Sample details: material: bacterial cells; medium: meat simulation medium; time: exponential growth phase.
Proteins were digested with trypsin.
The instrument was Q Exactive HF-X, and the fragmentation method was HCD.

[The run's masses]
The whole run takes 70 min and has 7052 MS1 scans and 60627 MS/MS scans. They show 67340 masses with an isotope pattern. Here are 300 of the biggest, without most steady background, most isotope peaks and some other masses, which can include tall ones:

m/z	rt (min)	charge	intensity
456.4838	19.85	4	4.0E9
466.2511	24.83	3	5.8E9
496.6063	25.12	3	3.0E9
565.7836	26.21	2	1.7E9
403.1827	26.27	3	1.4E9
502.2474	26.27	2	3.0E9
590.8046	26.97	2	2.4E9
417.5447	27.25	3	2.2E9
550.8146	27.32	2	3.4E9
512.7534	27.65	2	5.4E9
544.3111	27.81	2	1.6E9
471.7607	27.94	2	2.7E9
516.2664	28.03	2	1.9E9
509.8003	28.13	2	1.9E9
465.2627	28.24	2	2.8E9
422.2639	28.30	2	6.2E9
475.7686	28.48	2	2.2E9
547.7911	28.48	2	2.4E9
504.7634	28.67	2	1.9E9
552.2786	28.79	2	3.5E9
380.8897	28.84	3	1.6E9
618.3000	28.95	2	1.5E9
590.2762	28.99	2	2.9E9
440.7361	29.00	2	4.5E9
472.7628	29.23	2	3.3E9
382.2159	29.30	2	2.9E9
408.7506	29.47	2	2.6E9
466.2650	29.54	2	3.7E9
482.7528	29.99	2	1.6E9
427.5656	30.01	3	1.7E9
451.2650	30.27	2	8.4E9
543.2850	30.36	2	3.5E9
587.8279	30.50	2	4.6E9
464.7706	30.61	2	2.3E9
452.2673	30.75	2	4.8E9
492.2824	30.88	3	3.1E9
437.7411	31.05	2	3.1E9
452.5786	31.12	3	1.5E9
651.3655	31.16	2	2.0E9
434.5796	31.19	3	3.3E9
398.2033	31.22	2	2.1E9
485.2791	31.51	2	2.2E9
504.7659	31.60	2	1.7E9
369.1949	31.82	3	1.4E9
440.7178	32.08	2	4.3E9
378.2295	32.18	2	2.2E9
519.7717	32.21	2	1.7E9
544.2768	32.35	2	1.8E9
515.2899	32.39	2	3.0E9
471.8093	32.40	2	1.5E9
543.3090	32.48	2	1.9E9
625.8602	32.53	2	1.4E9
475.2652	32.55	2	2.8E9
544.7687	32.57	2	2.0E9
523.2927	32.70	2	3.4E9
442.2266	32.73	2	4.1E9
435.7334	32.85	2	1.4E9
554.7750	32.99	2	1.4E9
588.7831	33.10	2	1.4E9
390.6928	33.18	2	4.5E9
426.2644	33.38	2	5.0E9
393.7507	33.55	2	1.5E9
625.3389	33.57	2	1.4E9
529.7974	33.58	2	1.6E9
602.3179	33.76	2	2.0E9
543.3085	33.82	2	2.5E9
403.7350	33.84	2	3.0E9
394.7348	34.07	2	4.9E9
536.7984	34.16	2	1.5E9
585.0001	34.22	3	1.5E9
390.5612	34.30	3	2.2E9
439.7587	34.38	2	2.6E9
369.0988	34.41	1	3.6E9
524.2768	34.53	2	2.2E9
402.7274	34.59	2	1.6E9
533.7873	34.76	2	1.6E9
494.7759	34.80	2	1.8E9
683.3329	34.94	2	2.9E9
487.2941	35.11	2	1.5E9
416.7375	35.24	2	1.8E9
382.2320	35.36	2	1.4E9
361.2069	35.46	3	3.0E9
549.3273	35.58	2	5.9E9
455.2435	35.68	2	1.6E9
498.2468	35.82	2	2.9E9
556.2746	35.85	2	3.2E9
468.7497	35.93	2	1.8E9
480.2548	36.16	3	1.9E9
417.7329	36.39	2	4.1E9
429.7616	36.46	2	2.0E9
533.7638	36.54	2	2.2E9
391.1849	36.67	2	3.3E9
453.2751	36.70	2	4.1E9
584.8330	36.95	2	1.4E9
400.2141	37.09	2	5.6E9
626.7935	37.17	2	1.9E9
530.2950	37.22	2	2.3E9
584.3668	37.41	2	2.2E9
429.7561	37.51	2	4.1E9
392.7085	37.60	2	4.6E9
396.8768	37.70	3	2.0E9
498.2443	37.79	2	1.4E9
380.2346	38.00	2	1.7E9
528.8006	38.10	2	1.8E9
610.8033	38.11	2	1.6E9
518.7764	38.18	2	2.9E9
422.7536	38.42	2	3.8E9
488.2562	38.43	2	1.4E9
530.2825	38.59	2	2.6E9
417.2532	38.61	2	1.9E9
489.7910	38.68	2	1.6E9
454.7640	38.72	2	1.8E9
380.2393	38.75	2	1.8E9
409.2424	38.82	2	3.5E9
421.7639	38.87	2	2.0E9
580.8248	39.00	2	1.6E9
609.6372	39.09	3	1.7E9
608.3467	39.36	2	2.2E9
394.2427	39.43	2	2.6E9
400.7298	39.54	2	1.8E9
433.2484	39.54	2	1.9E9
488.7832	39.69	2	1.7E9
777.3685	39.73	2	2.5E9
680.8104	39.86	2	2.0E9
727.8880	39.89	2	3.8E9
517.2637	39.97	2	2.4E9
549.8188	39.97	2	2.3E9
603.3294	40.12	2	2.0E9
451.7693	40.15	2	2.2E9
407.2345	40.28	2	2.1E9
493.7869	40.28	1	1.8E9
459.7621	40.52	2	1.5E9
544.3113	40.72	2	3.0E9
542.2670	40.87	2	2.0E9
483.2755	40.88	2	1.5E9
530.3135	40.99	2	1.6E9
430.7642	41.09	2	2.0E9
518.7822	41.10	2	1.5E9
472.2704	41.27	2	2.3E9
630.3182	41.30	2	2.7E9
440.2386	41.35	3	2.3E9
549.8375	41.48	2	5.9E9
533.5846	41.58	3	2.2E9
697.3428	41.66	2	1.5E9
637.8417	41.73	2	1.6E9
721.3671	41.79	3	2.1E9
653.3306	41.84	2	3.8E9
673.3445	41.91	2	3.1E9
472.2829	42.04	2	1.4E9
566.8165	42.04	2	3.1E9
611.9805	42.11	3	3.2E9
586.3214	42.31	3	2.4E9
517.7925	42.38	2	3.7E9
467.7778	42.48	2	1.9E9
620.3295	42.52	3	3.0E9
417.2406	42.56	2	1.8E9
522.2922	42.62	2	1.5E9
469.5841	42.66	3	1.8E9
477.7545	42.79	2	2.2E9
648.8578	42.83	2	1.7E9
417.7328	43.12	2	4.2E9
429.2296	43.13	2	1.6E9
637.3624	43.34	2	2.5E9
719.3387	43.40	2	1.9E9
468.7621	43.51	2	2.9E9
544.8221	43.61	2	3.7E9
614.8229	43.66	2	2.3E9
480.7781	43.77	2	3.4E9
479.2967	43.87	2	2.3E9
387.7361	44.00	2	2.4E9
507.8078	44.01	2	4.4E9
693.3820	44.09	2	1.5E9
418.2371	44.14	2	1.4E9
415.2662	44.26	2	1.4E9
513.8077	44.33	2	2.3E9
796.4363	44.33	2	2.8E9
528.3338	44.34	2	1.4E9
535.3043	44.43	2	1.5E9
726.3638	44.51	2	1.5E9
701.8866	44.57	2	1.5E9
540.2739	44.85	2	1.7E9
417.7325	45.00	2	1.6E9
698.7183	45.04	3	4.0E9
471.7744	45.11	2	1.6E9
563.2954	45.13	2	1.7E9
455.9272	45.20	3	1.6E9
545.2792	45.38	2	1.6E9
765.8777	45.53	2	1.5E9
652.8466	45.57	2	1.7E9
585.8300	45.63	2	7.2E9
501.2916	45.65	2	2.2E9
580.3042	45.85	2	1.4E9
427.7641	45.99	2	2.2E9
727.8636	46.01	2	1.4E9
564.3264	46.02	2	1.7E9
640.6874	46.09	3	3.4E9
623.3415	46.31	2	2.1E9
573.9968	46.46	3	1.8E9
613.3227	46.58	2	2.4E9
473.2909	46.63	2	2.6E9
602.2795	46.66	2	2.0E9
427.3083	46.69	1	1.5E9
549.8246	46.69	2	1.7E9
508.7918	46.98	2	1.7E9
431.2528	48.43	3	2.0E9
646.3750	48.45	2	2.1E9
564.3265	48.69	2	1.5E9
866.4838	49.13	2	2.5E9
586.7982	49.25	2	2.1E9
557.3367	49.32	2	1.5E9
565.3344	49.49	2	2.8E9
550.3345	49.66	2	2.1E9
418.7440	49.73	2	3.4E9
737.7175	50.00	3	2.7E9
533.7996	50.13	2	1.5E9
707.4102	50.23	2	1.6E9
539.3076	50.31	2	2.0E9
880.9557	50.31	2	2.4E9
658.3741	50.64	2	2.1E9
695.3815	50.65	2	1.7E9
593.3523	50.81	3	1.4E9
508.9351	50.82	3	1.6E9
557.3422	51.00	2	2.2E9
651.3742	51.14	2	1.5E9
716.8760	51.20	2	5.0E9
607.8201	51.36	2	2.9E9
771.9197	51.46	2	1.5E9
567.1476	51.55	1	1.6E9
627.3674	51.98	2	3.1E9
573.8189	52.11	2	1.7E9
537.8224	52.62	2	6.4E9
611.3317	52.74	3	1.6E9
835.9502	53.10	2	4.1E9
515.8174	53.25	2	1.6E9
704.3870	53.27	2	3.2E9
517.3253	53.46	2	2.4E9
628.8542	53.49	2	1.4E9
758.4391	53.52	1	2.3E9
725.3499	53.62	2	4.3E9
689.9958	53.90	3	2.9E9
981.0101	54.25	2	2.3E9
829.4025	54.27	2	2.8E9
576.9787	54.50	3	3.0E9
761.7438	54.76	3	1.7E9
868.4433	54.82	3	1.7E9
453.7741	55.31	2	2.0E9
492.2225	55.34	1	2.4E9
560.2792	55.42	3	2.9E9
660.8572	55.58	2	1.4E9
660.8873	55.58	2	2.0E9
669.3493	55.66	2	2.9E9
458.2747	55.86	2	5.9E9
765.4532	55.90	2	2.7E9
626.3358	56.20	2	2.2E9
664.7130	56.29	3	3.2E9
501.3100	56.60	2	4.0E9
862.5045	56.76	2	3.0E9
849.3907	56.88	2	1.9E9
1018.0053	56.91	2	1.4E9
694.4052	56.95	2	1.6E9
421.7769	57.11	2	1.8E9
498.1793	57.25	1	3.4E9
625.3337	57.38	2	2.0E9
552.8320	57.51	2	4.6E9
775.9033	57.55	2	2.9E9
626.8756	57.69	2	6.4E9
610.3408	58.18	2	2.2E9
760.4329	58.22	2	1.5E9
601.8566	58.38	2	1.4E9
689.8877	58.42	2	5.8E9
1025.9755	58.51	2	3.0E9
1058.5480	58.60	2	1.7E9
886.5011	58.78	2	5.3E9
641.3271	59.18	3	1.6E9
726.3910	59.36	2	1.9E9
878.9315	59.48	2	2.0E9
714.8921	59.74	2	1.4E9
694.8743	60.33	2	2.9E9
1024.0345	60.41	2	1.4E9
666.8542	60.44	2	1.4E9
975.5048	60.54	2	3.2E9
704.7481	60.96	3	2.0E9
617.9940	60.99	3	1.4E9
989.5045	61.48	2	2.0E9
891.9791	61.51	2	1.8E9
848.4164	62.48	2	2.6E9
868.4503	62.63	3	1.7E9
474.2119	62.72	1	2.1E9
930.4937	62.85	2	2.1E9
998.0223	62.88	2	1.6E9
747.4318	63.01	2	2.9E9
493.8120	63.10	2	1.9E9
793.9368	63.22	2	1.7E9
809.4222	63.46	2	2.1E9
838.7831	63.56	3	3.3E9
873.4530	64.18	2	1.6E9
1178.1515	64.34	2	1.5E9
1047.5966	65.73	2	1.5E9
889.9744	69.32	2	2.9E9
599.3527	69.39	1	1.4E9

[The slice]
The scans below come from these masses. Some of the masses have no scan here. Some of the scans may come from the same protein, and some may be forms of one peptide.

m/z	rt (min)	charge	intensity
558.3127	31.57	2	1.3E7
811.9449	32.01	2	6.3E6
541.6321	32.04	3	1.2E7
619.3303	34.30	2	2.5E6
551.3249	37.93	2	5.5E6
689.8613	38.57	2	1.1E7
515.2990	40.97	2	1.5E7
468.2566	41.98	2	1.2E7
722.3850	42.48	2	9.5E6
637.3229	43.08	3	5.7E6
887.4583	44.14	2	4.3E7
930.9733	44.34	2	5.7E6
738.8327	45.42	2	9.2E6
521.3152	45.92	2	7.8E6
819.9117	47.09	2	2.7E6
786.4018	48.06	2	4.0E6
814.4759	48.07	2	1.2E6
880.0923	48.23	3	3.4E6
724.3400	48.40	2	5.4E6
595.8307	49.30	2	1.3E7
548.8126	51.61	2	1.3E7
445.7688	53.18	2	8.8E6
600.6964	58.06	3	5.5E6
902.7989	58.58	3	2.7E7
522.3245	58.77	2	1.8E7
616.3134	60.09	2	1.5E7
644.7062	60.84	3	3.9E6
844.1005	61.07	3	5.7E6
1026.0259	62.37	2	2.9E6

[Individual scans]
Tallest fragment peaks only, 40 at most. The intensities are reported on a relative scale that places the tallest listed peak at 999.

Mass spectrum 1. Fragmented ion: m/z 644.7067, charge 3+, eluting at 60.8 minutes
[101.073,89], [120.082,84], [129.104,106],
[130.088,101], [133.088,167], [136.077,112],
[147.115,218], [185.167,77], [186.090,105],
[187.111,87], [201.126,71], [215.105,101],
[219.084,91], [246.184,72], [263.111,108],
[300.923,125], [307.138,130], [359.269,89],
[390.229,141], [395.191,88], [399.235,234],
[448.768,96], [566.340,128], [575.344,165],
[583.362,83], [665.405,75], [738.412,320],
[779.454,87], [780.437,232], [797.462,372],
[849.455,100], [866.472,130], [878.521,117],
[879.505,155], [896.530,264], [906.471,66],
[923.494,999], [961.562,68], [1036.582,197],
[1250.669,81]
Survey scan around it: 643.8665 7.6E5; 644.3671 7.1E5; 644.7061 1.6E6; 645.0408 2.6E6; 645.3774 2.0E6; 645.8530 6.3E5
Assigned peaks:
101.073	a1
120.082	b2-H2O²⁺
129.104	y1-H2O
130.088	y1-NH3
136.077	Y immonium
147.115	y1
186.090	internal GQ
187.111	internal VD-CO
215.105	internal VD
246.184	y2
359.269	y3
390.229	b7-H2O²⁺
399.235	b7²⁺
448.768	b8²⁺
566.340	b5-NH3
575.344	y5
583.362	b5
665.405	b6-NH3
738.412	y6
779.454	b7-H2O
780.437	b7-NH3
797.462	b7
866.472	y7
878.521	b8-H2O
879.505	b8-NH3
896.530	b8
906.471	y8-NH3
923.494	y8
1036.582	y9
1250.669	y11
Candidate peptides: {"QKVNIVDVIGQYTDLVK": "99%"}
From: DNA primase (dnaG, A0AB35FZS7)

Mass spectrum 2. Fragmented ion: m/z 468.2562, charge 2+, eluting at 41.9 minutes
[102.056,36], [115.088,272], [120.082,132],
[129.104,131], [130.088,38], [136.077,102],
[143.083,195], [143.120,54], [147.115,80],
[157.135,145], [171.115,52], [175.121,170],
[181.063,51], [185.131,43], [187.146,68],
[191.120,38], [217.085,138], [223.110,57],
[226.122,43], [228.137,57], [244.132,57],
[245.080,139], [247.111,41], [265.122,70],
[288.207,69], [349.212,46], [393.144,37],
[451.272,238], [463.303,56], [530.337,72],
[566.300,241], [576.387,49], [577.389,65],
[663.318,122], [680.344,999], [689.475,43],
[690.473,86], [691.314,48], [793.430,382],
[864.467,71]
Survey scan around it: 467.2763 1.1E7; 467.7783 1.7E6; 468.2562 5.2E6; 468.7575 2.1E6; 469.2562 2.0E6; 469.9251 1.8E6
Assigned peaks:
115.088	a2
136.077	Y immonium
143.083	b2
157.135	internal AI-CO
175.121	y1
185.131	internal AI
228.137	internal IN
288.207	y2
393.144	internal NDY
451.272	y3
566.300	y4
663.318	y5-NH3
680.344	y5
793.430	y6
864.467	y7
Candidate peptides: {"AAINDYLR": "99%"}
From: DNA primase (dnaG, A0AB35FZS7)

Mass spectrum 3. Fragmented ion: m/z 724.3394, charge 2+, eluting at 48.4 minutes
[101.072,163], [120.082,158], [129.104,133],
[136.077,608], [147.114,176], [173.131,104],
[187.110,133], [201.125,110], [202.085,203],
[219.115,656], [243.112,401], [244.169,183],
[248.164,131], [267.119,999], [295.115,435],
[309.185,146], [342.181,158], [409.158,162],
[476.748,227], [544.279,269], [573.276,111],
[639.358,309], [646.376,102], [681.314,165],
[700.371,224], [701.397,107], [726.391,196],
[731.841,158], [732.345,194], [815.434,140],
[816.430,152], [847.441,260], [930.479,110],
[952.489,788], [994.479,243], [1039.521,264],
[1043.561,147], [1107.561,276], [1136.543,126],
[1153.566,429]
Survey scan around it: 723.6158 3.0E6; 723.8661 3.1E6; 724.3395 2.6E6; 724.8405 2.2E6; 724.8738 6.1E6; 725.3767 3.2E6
Assigned peaks:
120.082	F immonium
129.104	y1-H2O
136.077	Y immonium
147.114	y1
202.085	internal NS
248.164	y2
267.119	a2
295.115	b2
409.158	b3
476.748	y8²⁺
639.358	y5
726.391	y6
952.489	y8
1039.521	y9
1136.543	y10-NH3
1153.566	y10
Candidate peptides: {"YMNSPESPFFTK": "99%"}
From: DNA primase (dnaG, A0AB35FZS7)
Apparently also in the isolation window: GGQVLM[+15.9949]FGVGGPDAK [z=2] - b3 243.112, b4 342.181, y6 544.279, y8 700.371, y9 847.441, y10 994.479, y11 1107.561

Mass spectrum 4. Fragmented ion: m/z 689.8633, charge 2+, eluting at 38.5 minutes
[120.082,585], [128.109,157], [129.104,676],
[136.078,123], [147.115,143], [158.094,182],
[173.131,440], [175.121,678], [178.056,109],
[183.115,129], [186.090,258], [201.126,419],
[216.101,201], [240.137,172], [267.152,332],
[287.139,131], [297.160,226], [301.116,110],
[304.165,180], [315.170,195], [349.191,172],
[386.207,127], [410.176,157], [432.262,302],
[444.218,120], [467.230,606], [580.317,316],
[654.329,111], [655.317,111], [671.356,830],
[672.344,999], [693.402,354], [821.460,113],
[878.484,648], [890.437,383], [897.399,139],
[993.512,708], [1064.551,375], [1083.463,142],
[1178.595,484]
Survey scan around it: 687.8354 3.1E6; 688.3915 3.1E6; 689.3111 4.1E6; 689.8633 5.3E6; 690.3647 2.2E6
Assigned peaks:
136.078	Y immonium
158.094	y1-NH3
173.131	a2
175.121	y1
183.115	b2-H2O
186.090	internal NA
201.126	b2
216.101	internal TN
287.139	y2-NH3
297.160	b3-H2O
301.116	internal NAD
304.165	y2
315.170	b3
386.207	b4
467.230	y3
580.317	y4
693.402	y5
821.460	y6
878.484	y7
993.512	y8
1064.551	y9
1178.595	y10
Candidate peptides: {"VTNADGQLIYER": "99%"}
From: HAD-IIB family hydrolase (KIJ07_00760, A0ABS7V1V7)

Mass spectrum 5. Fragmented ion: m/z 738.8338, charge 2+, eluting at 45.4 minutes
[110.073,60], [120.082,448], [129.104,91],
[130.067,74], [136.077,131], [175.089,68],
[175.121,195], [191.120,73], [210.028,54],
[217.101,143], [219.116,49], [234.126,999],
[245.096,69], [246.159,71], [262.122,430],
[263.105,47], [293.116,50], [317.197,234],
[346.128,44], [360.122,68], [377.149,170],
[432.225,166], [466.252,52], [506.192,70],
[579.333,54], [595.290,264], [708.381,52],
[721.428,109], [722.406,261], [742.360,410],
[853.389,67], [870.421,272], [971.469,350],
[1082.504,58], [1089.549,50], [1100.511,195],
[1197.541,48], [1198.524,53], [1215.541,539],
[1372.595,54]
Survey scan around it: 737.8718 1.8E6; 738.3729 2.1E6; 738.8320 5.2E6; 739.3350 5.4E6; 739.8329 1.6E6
Assigned peaks:
120.082	F immonium
136.077	Y immonium
175.121	y1
234.126	a2
245.096	b2-NH3
246.159	y2
262.122	b2
263.105	internal FD
317.197	y3
346.128	internal DET
360.122	b3-NH3
377.149	b3
432.225	y4
506.192	b4
595.290	y5
742.360	y6
853.389	y7-NH3
870.421	y7
971.469	y8
1082.504	y9-H2O
1100.511	y9
1197.541	y10-H2O
1198.524	y10-NH3
1215.541	y10
Candidate peptides: {"NFDETQFYDAAR": "99%"}
From: HAD-IIB family hydrolase (KIJ07_00760, A0ABS7V1V7)

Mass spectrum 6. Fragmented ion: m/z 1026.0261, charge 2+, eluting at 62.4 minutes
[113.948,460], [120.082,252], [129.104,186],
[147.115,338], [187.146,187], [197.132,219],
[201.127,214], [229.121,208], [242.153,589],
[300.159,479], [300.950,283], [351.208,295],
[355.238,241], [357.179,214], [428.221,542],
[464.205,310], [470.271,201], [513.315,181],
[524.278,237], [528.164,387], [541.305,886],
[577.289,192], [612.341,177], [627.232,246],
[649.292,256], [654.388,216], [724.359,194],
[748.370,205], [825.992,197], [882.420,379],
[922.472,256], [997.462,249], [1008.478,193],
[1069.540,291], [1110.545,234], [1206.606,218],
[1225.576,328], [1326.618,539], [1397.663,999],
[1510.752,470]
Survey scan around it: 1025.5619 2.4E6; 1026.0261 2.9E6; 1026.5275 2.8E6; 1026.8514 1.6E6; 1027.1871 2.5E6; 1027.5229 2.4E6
Assigned peaks:
120.082	F immonium
129.104	y1-H2O
147.115	y1
201.127	internal LS
229.121	internal DI
242.153	internal IQ
300.159	b3
355.238	internal IQL
357.179	internal DIQ
428.221	b4
464.205	y4
524.278	b5-NH3
541.305	b5
577.289	y5
654.388	b6
724.359	y6
997.462	y9
1110.545	y10
1225.576	y11
1326.618	y12
1397.663	y13
1510.752	y14
Candidate peptides: {"ADIQLIATDLDGTFLSDDK": "99%"}
From: HAD-IIB family hydrolase (KIJ07_00760, A0ABS7V1V7)

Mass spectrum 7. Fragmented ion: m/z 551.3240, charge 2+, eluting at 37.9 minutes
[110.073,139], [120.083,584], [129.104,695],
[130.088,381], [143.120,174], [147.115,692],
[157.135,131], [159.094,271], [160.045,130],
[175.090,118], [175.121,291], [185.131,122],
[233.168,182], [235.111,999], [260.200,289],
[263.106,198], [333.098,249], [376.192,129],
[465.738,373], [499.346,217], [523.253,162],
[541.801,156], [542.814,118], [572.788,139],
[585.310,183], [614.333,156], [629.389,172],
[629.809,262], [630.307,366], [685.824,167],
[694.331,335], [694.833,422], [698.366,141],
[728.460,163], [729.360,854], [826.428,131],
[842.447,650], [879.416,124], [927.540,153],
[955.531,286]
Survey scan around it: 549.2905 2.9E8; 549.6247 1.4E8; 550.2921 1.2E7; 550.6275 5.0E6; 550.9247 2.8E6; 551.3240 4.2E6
Assigned peaks:
129.104	y1-H2O
130.088	y1-NH3
147.115	y1
260.200	y2
542.814	precursor-NH3²⁺
614.333	b5
729.360	b6
842.447	b7
927.540	a8
955.531	b8
Candidate peptides: {"RQLTDDIIK": "98%"}
From: DNA primase (dnaG, A0AB35FZS7)

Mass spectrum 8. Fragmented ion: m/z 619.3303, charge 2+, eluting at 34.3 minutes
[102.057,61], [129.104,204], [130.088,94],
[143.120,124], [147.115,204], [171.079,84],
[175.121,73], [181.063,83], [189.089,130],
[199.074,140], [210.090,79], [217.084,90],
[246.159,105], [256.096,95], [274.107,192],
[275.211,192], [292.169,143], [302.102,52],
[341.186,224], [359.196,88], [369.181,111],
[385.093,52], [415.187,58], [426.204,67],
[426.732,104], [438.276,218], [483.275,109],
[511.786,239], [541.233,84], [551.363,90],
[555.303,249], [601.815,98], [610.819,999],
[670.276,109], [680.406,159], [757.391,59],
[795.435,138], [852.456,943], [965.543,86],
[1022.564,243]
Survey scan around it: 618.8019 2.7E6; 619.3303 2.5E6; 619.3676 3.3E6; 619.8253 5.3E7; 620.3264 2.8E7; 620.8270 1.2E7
Assigned peaks:
175.121	y1
246.159	y2
610.819	precursor-NH3²⁺
757.391	y7
Candidate peptides: {"VIMHDAPIDAR": "90%"}
From: DNA primase (dnaG, A0AB35FZS7)

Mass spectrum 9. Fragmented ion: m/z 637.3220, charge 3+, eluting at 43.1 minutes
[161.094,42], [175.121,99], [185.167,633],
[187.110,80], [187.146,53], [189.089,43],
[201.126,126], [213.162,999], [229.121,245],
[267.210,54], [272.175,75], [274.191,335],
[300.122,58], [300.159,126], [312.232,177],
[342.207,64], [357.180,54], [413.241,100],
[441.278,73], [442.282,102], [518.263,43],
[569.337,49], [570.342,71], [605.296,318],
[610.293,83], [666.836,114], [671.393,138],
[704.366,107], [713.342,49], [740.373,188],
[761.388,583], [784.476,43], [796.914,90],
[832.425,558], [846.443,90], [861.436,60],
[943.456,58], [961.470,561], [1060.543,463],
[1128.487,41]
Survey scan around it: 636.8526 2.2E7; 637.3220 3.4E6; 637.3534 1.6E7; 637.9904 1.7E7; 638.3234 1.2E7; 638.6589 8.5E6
Assigned peaks:
161.094	a2
175.121	y1
189.089	b2
300.122	b3-H2O
610.293	y10²⁺
666.836	y11²⁺
740.373	y12²⁺
796.914	y13²⁺
861.436	y14²⁺
Candidate peptides: {"TSELFISNDQSELRDR": "90%"}
From: DNA primase (dnaG, A0AB35FZS7)
Apparently also in the isolation window: VLVEAGVSEDVR [z=2] - b2 213.162, y2 274.191, b3 312.232, b4 441.278, y4 518.263, b6 569.337, y5 605.296, y6 704.366, y7 761.388, y8 832.425, y9 961.470, y10 1060.543

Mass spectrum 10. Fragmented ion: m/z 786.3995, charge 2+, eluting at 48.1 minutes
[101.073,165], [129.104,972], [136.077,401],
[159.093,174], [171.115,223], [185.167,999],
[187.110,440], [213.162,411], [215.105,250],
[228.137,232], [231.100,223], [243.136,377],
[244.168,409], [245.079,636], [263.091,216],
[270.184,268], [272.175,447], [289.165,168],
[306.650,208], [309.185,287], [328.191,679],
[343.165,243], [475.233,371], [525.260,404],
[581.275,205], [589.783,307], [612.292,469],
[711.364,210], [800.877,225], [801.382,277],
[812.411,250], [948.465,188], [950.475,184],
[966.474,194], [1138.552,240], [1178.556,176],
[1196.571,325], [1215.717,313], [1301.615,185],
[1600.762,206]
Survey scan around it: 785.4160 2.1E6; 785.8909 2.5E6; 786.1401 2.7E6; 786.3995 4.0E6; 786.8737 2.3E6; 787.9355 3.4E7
Assigned peaks:
136.077	Y immonium
171.115	b2
270.184	b3
272.175	y2
950.475	y8
1138.552	y10
1301.615	y11
Candidate peptides: {"GLVYSTDDTAYIPR isolated at M+1": "75%"}
From: HAD-IIB family hydrolase (KIJ07_00760, A0ABS7V1V7), if the peptide is right

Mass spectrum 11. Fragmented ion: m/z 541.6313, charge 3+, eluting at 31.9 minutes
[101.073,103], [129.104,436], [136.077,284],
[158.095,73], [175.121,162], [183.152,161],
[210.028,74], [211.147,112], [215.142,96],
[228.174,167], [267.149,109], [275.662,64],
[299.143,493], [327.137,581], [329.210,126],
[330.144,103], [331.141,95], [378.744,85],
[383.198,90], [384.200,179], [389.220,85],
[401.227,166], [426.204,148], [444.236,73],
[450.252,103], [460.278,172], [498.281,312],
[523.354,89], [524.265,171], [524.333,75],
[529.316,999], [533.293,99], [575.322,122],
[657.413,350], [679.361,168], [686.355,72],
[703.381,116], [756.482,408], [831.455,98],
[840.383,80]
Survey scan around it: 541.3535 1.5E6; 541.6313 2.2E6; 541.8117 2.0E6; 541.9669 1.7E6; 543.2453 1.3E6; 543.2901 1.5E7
Assigned peaks:
101.073	Q immonium
129.104	y1-H2O
267.149	b5-H2O²⁺
389.220	y3
450.252	b4
533.293	b5-H2O
575.322	y5
679.361	b6
686.355	y6-NH3
703.381	y6
Candidate peptides: {"HALQTQLQQSVNQK": "90%"}
From: DNA primase (dnaG, A0AB35FZS7)

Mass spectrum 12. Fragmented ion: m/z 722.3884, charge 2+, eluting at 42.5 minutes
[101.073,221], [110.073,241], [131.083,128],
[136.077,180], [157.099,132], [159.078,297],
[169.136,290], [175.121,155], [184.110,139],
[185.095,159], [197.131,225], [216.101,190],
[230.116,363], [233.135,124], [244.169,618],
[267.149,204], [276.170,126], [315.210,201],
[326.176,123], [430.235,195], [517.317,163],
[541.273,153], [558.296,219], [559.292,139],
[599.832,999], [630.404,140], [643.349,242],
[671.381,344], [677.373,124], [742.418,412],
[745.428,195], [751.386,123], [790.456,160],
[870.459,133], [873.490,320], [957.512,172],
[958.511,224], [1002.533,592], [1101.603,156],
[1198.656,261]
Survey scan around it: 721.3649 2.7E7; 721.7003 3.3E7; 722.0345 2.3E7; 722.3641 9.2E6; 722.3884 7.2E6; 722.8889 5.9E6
Assigned peaks:
101.073	Q immonium
131.083	a2
159.078	b2
175.121	y1
276.170	y2
326.176	internal PVE
517.317	y4
599.832	y10²⁺
630.404	y5
643.349	y11²⁺
745.428	y6
873.490	y7
1002.533	y8
1101.603	y9
1198.656	y10
Candidate peptides: {"SASPVEQDIQLTR": "99%"}
From: DNA primase (dnaG, A0AB35FZS7)
Apparently also in the isolation window: AGTMTTVHAYTASQALQDAPK [z=3] - b3 230.116, y2 244.169, y4 430.235, y5 558.296, y6 671.381, y7 742.418, y9 957.512

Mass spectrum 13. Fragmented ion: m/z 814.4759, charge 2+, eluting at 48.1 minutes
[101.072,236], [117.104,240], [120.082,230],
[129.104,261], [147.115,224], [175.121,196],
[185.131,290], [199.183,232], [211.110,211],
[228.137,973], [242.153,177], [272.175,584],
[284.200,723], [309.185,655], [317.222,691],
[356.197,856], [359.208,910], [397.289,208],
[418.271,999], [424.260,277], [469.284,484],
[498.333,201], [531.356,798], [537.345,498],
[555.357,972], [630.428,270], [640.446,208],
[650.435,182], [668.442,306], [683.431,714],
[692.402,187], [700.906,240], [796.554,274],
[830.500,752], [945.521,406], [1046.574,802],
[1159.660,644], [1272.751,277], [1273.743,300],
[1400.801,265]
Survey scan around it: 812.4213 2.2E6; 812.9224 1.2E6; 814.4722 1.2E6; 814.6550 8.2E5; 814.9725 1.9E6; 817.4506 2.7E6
Assigned peaks:
101.072	Q immonium
120.082	F immonium
175.121	y1
211.110	b2-NH3
228.137	b2
242.153	internal QL
356.197	b3
359.208	y3
469.284	b4
683.431	y6
692.402	y12-NH3²⁺
700.906	y12²⁺
830.500	y7
945.521	b8
1046.574	y9
1159.660	y10
1272.751	y11
1400.801	y12
Candidate peptides: {"VQQLLTDFPVKPSR": "99%"}
From: HAD-IIB family hydrolase (KIJ07_00760, A0ABS7V1V7)

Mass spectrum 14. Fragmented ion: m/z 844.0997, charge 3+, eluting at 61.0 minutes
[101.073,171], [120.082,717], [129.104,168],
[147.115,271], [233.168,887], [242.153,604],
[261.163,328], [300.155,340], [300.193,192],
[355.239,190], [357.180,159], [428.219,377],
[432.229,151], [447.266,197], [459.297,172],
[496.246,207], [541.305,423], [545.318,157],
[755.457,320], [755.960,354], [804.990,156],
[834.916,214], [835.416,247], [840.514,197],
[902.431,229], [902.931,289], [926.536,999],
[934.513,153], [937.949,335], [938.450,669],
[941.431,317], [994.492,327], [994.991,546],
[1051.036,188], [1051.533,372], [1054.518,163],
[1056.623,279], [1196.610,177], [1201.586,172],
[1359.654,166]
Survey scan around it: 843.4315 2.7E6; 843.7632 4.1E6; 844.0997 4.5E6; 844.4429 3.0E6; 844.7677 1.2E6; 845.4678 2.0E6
Assigned peaks:
101.073	Q immonium
120.082	F immonium
129.104	y1-H2O
147.115	y1
300.155	b3
355.239	internal IQL
357.180	internal DIQ
428.219	b4
496.246	y4
541.305	b5
902.431	y16²⁺
902.931	y16²⁺ isotope
937.949	y17²⁺
938.450	y17²⁺ isotope
941.431	y8
994.492	y18²⁺
994.991	y18²⁺ isotope
1051.036	y19²⁺
1051.533	b20-H2O²⁺
1054.518	y9
1201.586	y10
1359.654	y12
Candidate peptides: {"ADIQLIATDLDGTFLSDDKSFDK isolated at M+2": "99%"}
From: HAD-IIB family hydrolase (KIJ07_00760, A0ABS7V1V7)

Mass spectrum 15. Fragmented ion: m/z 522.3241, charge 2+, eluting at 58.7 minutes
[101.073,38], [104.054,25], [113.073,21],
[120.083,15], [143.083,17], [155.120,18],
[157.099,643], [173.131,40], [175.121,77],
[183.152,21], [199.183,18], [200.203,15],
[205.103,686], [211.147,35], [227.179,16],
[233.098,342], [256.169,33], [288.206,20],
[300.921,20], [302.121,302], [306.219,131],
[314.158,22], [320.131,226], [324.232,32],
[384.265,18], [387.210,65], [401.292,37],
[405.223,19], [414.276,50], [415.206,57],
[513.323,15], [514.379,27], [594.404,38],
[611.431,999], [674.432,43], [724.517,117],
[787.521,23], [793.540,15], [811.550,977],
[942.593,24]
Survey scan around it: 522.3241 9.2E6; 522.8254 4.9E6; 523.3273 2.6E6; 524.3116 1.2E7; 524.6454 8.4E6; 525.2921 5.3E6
Assigned peaks:
104.054	M immonium
175.121	y1
183.152	internal LP-CO
199.183	internal IL-CO
205.103	a2
211.147	internal LP
227.179	internal IL
233.098	b2
288.206	y2
302.121	b3-H2O
306.219	y5²⁺
320.131	b3
324.232	internal LPI
384.265	y3-NH3
401.292	y3
415.206	b4-H2O
513.323	precursor-H2O²⁺
514.379	y4
594.404	y5-NH3
611.431	y5
724.517	y6
793.540	y7-H2O
811.550	y7
942.593	y8
Candidate peptides: {"TMSLPILLR": "99%"}
From: HAD-IIB family hydrolase (KIJ07_00760, A0ABS7V1V7)

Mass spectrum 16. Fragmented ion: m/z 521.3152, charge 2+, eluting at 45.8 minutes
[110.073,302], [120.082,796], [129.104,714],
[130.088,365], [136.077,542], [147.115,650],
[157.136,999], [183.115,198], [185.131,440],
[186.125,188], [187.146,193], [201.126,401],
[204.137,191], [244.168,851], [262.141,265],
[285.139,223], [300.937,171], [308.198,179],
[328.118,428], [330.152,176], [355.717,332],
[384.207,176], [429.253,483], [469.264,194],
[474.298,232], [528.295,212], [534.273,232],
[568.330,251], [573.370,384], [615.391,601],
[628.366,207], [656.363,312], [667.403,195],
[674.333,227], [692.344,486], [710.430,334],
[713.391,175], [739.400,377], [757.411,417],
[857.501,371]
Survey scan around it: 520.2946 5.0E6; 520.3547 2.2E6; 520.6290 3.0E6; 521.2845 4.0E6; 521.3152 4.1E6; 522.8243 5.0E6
Assigned peaks:
110.073	H immonium
120.082	F immonium
129.104	y1-H2O
130.088	y1-NH3
147.115	y1
157.136	a2
185.131	b2
262.141	y2
285.139	internal FH
355.717	y6²⁺
384.207	internal FHV
429.253	y7²⁺
469.264	b4
474.298	y4
568.330	b5
573.370	y5
667.403	b6
710.430	y6
857.501	y7
Candidate peptides: {"ALFHVVLDK": "99%"}
From: HAD-IIB family hydrolase (KIJ07_00760, A0ABS7V1V7)

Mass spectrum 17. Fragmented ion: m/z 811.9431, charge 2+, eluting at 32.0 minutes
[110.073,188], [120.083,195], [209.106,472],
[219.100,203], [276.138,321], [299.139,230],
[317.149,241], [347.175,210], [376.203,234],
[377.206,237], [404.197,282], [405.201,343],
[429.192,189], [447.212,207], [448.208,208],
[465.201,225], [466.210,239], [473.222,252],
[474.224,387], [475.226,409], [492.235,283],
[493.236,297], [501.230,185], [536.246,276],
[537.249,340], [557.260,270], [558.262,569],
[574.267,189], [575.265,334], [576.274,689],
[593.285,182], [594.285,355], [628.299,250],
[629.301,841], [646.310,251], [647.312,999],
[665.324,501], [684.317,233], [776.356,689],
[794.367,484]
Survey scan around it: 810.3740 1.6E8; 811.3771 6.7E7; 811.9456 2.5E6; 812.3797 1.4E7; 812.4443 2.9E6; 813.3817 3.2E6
Assigned peaks:
110.073	H immonium
209.106	b2
Candidate peptides: {"HALQTQLQQSVNQK": "60%"}
From: DNA primase (dnaG, A0AB35FZS7), if the peptide is right

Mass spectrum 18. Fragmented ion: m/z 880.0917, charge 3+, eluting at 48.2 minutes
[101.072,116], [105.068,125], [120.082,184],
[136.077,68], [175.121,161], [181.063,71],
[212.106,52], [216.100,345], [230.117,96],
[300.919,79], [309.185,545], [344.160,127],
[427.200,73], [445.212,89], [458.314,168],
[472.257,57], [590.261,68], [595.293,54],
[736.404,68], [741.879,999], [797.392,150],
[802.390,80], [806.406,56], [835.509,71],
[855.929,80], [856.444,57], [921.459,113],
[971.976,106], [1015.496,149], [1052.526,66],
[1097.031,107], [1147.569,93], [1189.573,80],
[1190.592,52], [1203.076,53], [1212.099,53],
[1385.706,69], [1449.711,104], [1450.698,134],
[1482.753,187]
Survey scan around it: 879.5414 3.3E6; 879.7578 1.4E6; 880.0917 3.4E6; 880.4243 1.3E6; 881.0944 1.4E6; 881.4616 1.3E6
Assigned peaks:
101.072	Q immonium
136.077	Y immonium
175.121	y1
212.106	internal QT-H2O
216.100	b2
230.117	internal QT
344.160	b3
427.200	b4-H2O
445.212	b4
458.314	y4
590.261	b5-H2O
595.293	y10²⁺
736.404	y6
741.879	y13²⁺
797.392	y14-H2O²⁺
806.406	y14²⁺
855.929	y15²⁺
921.459	y16²⁺
971.976	y17²⁺
1015.496	y18²⁺
1052.526	y9
1097.031	y19²⁺
1147.569	y20²⁺
1189.573	y10
1203.076	y21-NH3²⁺
1385.706	y12
1482.753	y13
Candidate peptides: {"SQQTYSTMVEPPVHSNDYDIGLR isolated at M+1": "99%"}
From: DNA primase (dnaG, A0AB35FZS7)

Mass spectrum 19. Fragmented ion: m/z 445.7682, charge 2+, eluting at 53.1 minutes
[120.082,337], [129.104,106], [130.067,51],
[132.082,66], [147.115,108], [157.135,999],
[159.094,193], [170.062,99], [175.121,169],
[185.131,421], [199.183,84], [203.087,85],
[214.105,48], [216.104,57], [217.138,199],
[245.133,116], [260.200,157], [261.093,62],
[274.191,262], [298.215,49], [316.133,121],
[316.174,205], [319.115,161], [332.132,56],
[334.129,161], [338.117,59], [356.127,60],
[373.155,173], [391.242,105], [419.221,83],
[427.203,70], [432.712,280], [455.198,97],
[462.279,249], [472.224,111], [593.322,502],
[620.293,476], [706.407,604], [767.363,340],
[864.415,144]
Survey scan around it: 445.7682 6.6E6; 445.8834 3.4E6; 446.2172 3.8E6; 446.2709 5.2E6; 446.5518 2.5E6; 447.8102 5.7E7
Assigned peaks:
129.104	y1-H2O
147.115	y1
157.135	a2
185.131	b2
203.087	internal MA
217.138	internal IM-CO
245.133	internal IM
260.200	y2
298.215	b3
316.174	internal IMA
334.129	internal MAM
391.242	y3
462.279	y4
593.322	y5
706.407	y6
Candidate peptides: {"ALIMAMIK": "99%"}
From: DNA primase (dnaG, A0AB35FZS7)

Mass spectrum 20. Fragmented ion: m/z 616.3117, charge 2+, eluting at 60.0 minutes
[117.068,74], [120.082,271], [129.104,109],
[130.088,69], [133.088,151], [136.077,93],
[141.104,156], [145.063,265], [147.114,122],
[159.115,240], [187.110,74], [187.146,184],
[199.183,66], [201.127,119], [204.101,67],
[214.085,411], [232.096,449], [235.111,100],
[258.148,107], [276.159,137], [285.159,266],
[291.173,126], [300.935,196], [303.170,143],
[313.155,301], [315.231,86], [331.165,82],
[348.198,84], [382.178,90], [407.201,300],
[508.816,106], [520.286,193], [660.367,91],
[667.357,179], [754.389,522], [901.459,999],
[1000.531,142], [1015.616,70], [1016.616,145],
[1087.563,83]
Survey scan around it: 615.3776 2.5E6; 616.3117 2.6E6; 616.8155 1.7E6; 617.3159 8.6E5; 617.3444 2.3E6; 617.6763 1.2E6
Assigned peaks:
117.068	a2
120.082	F immonium
129.104	y1-H2O
130.088	y1-NH3
145.063	b2
147.114	y1
159.115	internal SV-CO
187.110	internal SV
204.101	a3
214.085	b3-H2O
232.096	b3
235.111	internal FS
258.148	y2-H2O
276.159	y2
303.170	a4
313.155	b4-H2O
331.165	b4
348.198	internal SFL
382.178	internal FSF
407.201	y3
520.286	y4
667.357	y5
754.389	y6
901.459	y7
1000.531	y8
1087.563	y9
Candidate peptides: {"SGSVFSFLMEK": "99%"}
From: DNA primase (dnaG, A0AB35FZS7)

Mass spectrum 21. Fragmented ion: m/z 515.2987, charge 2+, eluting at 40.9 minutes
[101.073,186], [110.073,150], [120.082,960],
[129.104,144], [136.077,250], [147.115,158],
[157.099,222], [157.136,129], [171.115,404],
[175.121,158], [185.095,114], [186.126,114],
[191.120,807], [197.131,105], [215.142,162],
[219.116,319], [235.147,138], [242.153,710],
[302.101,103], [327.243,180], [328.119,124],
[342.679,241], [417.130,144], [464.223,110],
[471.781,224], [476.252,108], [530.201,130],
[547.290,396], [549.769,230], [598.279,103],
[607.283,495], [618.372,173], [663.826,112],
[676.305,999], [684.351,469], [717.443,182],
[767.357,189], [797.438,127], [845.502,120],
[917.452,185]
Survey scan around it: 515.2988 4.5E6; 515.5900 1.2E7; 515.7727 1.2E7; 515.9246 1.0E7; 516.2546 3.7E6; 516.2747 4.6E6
Assigned peaks:
101.073	Q immonium
129.104	y1-H2O
147.115	y1
157.099	a2
185.095	b2
471.781	y8²⁺
618.372	y5
717.443	y6
845.502	y7
Candidate peptides: {"SPQVMIQVK": "90%"}
From: DNA primase (dnaG, A0AB35FZS7)
Apparently also in the isolation window: LGAIPDDMAK [z=2] - b2 171.115, b3 242.153, y4 464.223, y6 676.305, y9 917.452

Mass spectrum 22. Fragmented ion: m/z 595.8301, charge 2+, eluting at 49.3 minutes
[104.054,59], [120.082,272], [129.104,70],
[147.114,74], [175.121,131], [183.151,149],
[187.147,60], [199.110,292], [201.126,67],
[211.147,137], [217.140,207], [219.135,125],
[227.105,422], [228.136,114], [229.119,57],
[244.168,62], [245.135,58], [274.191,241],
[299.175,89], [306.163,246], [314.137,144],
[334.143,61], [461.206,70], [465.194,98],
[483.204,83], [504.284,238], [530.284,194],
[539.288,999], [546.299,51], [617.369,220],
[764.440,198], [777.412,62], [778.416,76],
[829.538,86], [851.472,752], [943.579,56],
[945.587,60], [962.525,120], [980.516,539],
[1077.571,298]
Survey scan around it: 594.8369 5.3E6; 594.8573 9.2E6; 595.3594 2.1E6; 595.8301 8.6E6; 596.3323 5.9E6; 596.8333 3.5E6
Assigned peaks:
120.082	F immonium
175.121	y1
183.151	a2
199.110	internal PE-CO
211.147	b2
227.105	internal PE
274.191	y2
314.137	internal PES
461.206	internal PESF
504.284	y4
530.284	y9-H2O²⁺
539.288	y9²⁺
617.369	y5
764.440	y6
851.472	y7
980.516	y8
1077.571	y9
Candidate peptides: {"IPESFITEVR": "99%"}
From: DNA primase (dnaG, A0AB35FZS7)

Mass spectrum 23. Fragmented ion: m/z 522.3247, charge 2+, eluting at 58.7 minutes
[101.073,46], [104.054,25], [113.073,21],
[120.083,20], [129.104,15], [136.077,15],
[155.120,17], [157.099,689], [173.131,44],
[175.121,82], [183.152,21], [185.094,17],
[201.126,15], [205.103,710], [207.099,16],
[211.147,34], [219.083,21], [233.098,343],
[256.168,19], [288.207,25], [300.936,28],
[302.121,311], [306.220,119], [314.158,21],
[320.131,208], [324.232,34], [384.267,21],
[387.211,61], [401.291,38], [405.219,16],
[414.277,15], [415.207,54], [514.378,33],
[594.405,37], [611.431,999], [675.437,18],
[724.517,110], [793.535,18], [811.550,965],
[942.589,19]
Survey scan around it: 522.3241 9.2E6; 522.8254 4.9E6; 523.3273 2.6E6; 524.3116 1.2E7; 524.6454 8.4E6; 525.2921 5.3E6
Same precursor as scan 15 and at about the same time. Shared peaks include that scan's y2, y3, y4, y5, y5²⁺, y6, y7 and y8.
Assigned peaks:
104.054	M immonium
173.131	internal SL-CO
175.121	y1
183.152	internal LP-CO
201.126	internal SL
205.103	a2
211.147	internal LP
219.083	internal MS
233.098	b2
288.207	y2
302.121	b3-H2O
306.220	y5²⁺
320.131	b3
324.232	internal LPI
384.267	y3-NH3
401.291	y3
415.207	b4-H2O
514.378	y4
594.405	y5-NH3
611.431	y5
724.517	y6
793.535	y7-H2O
811.550	y7
942.589	y8
Candidate peptides: {"TMSLPILLR": "99%"}
From: HAD-IIB family hydrolase (KIJ07_00760, A0ABS7V1V7)

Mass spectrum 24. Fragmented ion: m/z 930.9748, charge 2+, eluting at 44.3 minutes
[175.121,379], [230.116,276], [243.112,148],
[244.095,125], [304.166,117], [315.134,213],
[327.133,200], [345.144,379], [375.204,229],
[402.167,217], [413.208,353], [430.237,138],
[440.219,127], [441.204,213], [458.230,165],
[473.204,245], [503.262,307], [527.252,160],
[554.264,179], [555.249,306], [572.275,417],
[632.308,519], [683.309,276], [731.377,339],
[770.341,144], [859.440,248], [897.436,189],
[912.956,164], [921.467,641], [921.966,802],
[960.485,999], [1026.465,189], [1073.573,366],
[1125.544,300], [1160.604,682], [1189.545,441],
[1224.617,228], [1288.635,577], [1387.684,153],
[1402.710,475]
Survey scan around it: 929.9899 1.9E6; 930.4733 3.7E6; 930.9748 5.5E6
Assigned peaks:
175.121	y1
230.116	b2
243.112	internal NQ
304.166	y2
327.133	b3-H2O
345.144	b3
375.204	y3
430.237	a4
440.219	b4-H2O
441.204	b4-NH3
458.230	b4
503.262	y4
554.264	b5-H2O
555.249	b5-NH3
572.275	b5
632.308	y5
683.309	b6-NH3
731.377	y6
770.341	b7-NH3
859.440	y7
921.467	precursor-H2O²⁺
921.966	precursor-H2O²⁺ isotope
960.485	y8
1073.573	y9
1160.604	y10
1402.710	y12
Candidate peptides: {"QTDINQSITQVEQAER isolated at M+1": "99%"}
From: DNA primase (dnaG, A0AB35FZS7)

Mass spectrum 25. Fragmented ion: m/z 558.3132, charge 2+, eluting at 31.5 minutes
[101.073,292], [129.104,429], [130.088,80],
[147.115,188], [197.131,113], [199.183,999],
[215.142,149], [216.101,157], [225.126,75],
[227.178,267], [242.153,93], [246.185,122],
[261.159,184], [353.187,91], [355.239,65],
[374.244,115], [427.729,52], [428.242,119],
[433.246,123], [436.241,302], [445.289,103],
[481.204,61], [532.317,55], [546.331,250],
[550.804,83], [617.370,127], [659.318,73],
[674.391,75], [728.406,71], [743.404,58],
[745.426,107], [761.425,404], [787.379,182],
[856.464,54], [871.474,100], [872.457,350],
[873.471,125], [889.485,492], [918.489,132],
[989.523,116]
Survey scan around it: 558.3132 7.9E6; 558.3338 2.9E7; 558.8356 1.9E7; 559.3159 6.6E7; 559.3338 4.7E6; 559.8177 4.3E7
Assigned peaks:
101.073	Q immonium
129.104	y1-H2O
130.088	y1-NH3
147.115	y1
215.142	a2
225.126	b2-H2O
353.187	b3-H2O
428.242	y8-H2O²⁺
433.246	y4
546.331	y5
617.370	y6
728.406	y7-NH3
745.426	y7
856.464	y8-NH3
Candidate peptides: {"ELQQAINTAK": "99%"}
From: DNA primase (dnaG, A0AB35FZS7)

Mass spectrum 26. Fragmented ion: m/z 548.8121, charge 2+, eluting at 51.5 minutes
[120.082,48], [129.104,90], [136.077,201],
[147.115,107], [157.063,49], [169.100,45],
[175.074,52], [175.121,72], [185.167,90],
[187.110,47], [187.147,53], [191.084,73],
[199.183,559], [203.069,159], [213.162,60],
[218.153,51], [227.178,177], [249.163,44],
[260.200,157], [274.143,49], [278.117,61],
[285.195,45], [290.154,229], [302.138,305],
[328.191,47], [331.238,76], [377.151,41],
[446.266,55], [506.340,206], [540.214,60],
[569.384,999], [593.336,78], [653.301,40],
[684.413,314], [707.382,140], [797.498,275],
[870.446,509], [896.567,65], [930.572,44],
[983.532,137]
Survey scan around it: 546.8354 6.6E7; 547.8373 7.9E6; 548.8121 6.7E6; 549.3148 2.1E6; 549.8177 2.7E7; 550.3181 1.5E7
Assigned peaks:
120.082	F immonium
129.104	y1-H2O
136.077	Y immonium
147.115	y1
199.183	a2
218.153	y2
227.178	b2
331.238	y3
377.151	internal NFD
446.266	y4
540.214	internal YNFD
593.336	y5
707.382	y6
870.446	y7
983.532	y8
Candidate peptides: {"ILYNFDLAK": "99%"}
From: DNA primase (dnaG, A0AB35FZS7)

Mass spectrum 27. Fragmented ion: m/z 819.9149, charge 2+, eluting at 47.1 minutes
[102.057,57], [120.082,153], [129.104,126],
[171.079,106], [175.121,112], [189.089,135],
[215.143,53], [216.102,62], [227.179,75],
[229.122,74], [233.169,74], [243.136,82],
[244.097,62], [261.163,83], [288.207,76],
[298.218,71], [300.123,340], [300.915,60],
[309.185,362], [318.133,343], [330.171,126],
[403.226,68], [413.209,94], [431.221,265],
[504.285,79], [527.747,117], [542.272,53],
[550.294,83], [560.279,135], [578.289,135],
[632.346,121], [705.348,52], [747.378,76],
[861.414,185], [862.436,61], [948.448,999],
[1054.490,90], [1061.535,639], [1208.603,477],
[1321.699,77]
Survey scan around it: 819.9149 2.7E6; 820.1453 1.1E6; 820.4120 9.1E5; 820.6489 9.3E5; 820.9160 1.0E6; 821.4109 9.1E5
Assigned peaks:
102.057	E immonium
120.082	F immonium
171.079	b2-H2O
175.121	y1
189.089	b2
215.143	internal EL-CO
216.102	internal QS
233.169	internal LF-CO
243.136	internal EL
244.097	internal DQ
261.163	internal LF
288.207	y2
300.123	b3-H2O
318.133	b3
330.171	internal SEL
403.226	a4
413.209	b4-H2O
431.221	b4
504.285	y4
550.294	a5
560.279	b5-H2O
578.289	b5
632.346	y5
747.378	y6
861.414	y7
948.448	y8
1061.535	y9
1208.603	y10
1321.699	y11
Candidate peptides: {"TSELFISNDQSELR": "99%"}
From: DNA primase (dnaG, A0AB35FZS7)

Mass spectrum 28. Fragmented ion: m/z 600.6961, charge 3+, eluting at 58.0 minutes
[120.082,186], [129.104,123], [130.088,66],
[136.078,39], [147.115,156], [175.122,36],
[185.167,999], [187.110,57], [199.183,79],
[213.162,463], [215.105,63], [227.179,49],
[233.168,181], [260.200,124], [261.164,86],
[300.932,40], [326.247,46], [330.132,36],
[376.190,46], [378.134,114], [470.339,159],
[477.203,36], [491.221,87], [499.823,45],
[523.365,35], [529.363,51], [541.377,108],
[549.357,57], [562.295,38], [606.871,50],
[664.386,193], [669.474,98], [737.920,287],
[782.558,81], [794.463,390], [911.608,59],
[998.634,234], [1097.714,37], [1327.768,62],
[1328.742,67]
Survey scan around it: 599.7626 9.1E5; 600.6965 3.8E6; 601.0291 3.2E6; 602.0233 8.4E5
Assigned peaks:
120.082	F immonium
129.104	y1-H2O
130.088	y1-NH3
147.115	y1
185.167	a2
187.110	internal VS
199.183	internal IL-CO
213.162	b2
215.105	internal DV
227.179	internal IL
233.168	internal LF-CO
260.200	y2
261.164	internal LF
326.247	b3
330.132	internal DDV
376.190	internal LFD
378.134	internal FDD
470.339	y4
477.203	internal FDDV
491.221	internal LFDD
499.823	y9²⁺
541.377	y5
549.357	y10²⁺
606.871	y11²⁺
664.386	y12²⁺
669.474	y6
737.920	y13²⁺
782.558	y7
794.463	y14²⁺
911.608	y8
998.634	y9
1097.714	y10
1327.768	y12
Candidate peptides: {"VILFDDVSEIKAPILK": "90%", "VIIFDDVSEIKAPILK": "10%"}
From: HAD-IIB family hydrolase (KIJ07_00760, A0ABS7V1V7)

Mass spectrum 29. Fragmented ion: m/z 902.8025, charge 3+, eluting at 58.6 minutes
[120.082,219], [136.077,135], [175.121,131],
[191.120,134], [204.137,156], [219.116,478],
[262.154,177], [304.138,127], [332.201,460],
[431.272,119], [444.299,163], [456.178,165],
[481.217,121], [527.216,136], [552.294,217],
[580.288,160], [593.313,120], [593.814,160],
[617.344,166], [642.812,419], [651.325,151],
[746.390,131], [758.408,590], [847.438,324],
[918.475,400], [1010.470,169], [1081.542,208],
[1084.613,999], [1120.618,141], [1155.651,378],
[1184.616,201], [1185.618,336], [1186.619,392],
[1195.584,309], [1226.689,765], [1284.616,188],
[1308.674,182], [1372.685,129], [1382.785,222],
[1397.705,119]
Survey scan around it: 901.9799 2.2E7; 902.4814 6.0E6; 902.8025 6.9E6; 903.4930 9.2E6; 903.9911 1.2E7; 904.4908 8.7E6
Assigned peaks:
120.082	F immonium
136.077	Y immonium
175.121	y1
262.154	y2
456.178	internal PEDN
527.216	internal PEDNA
617.344	y5
642.812	b12²⁺
746.390	y6
758.408	b7
847.438	y7
918.475	y8
1081.542	y9
1195.584	y10
1284.616	b12
1308.674	y11
1397.705	b13
Candidate peptides: {"HFGIGFVPEDNALLNYATEQNISR isolated at M+1": "90%"}
From: DNA primase (dnaG, A0AB35FZS7)

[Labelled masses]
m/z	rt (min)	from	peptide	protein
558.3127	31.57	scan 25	ELQQAINTAK	dnaG
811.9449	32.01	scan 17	HALQTQLQQSVNQK (uncertain)	dnaG, if the peptide is right
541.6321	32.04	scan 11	HALQTQLQQSVNQK	dnaG
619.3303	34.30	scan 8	VIMHDAPIDAR	dnaG
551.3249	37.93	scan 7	RQLTDDIIK	dnaG
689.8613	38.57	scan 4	VTNADGQLIYER	HAD-IIB family hydrolase (A0ABS7V1V7)
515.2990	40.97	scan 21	SPQVMIQVK	dnaG
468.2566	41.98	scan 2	AAINDYLR	dnaG
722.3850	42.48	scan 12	SASPVEQDIQLTR	dnaG
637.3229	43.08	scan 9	TSELFISNDQSELRDR	dnaG
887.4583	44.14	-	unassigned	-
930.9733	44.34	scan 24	QTDINQSITQVEQAER isolated at M+1	dnaG
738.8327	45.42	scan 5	NFDETQFYDAAR	HAD-IIB family hydrolase (A0ABS7V1V7)
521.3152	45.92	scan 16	ALFHVVLDK	HAD-IIB family hydrolase (A0ABS7V1V7)
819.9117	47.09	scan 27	TSELFISNDQSELR	dnaG
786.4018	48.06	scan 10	GLVYSTDDTAYIPR isolated at M+1 (uncertain)	HAD-IIB family hydrolase (A0ABS7V1V7), if the peptide is right
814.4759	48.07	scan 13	VQQLLTDFPVKPSR	HAD-IIB family hydrolase (A0ABS7V1V7)
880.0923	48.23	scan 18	SQQTYSTMVEPPVHSNDYDIGLR isolated at M+1	dnaG
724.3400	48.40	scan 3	YMNSPESPFFTK	dnaG
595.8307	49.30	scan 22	IPESFITEVR	dnaG
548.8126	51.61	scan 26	ILYNFDLAK	dnaG
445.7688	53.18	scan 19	ALIMAMIK	dnaG
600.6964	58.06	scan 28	VILFDDVSEIKAPILK	HAD-IIB family hydrolase (A0ABS7V1V7)
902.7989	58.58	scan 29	HFGIGFVPEDNALLNYATEQNISR isolated at M+1	dnaG
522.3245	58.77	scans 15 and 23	TMSLPILLR	HAD-IIB family hydrolase (A0ABS7V1V7)
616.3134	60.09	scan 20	SGSVFSFLMEK	dnaG
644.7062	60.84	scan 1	QKVNIVDVIGQYTDLVK	dnaG
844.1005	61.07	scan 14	ADIQLIATDLDGTFLSDDKSFDK isolated at M+2	HAD-IIB family hydrolase (A0ABS7V1V7)
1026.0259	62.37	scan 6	ADIQLIATDLDGTFLSDDK	HAD-IIB family hydrolase (A0ABS7V1V7)

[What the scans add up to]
- Scans 1, 2, 3, 7, 8, 9, 11, 12, 18, 19, 20, 21, 22, 24, 25, 26, 27 and 29: 18 peptides of DNA primase (dnaG, A0AB35FZS7). These scans cover residues 5-31, 67-77, 148-180, 185-200, 232-243, 246-254, 403-415, 425-438, 442-497, 560-578 and 581-590 of its 615 residues. Scan 17 may belong here too.
- Scans 4, 5, 6, 13, 14, 15, 16, 23 and 28: 8 peptides of HAD-IIB family hydrolase (KIJ07_00760, A0ABS7V1V7). These scans cover residues 2-33, 74-108, 139-154 and 161-172 of its 267 residues. Scan 10 may belong here too.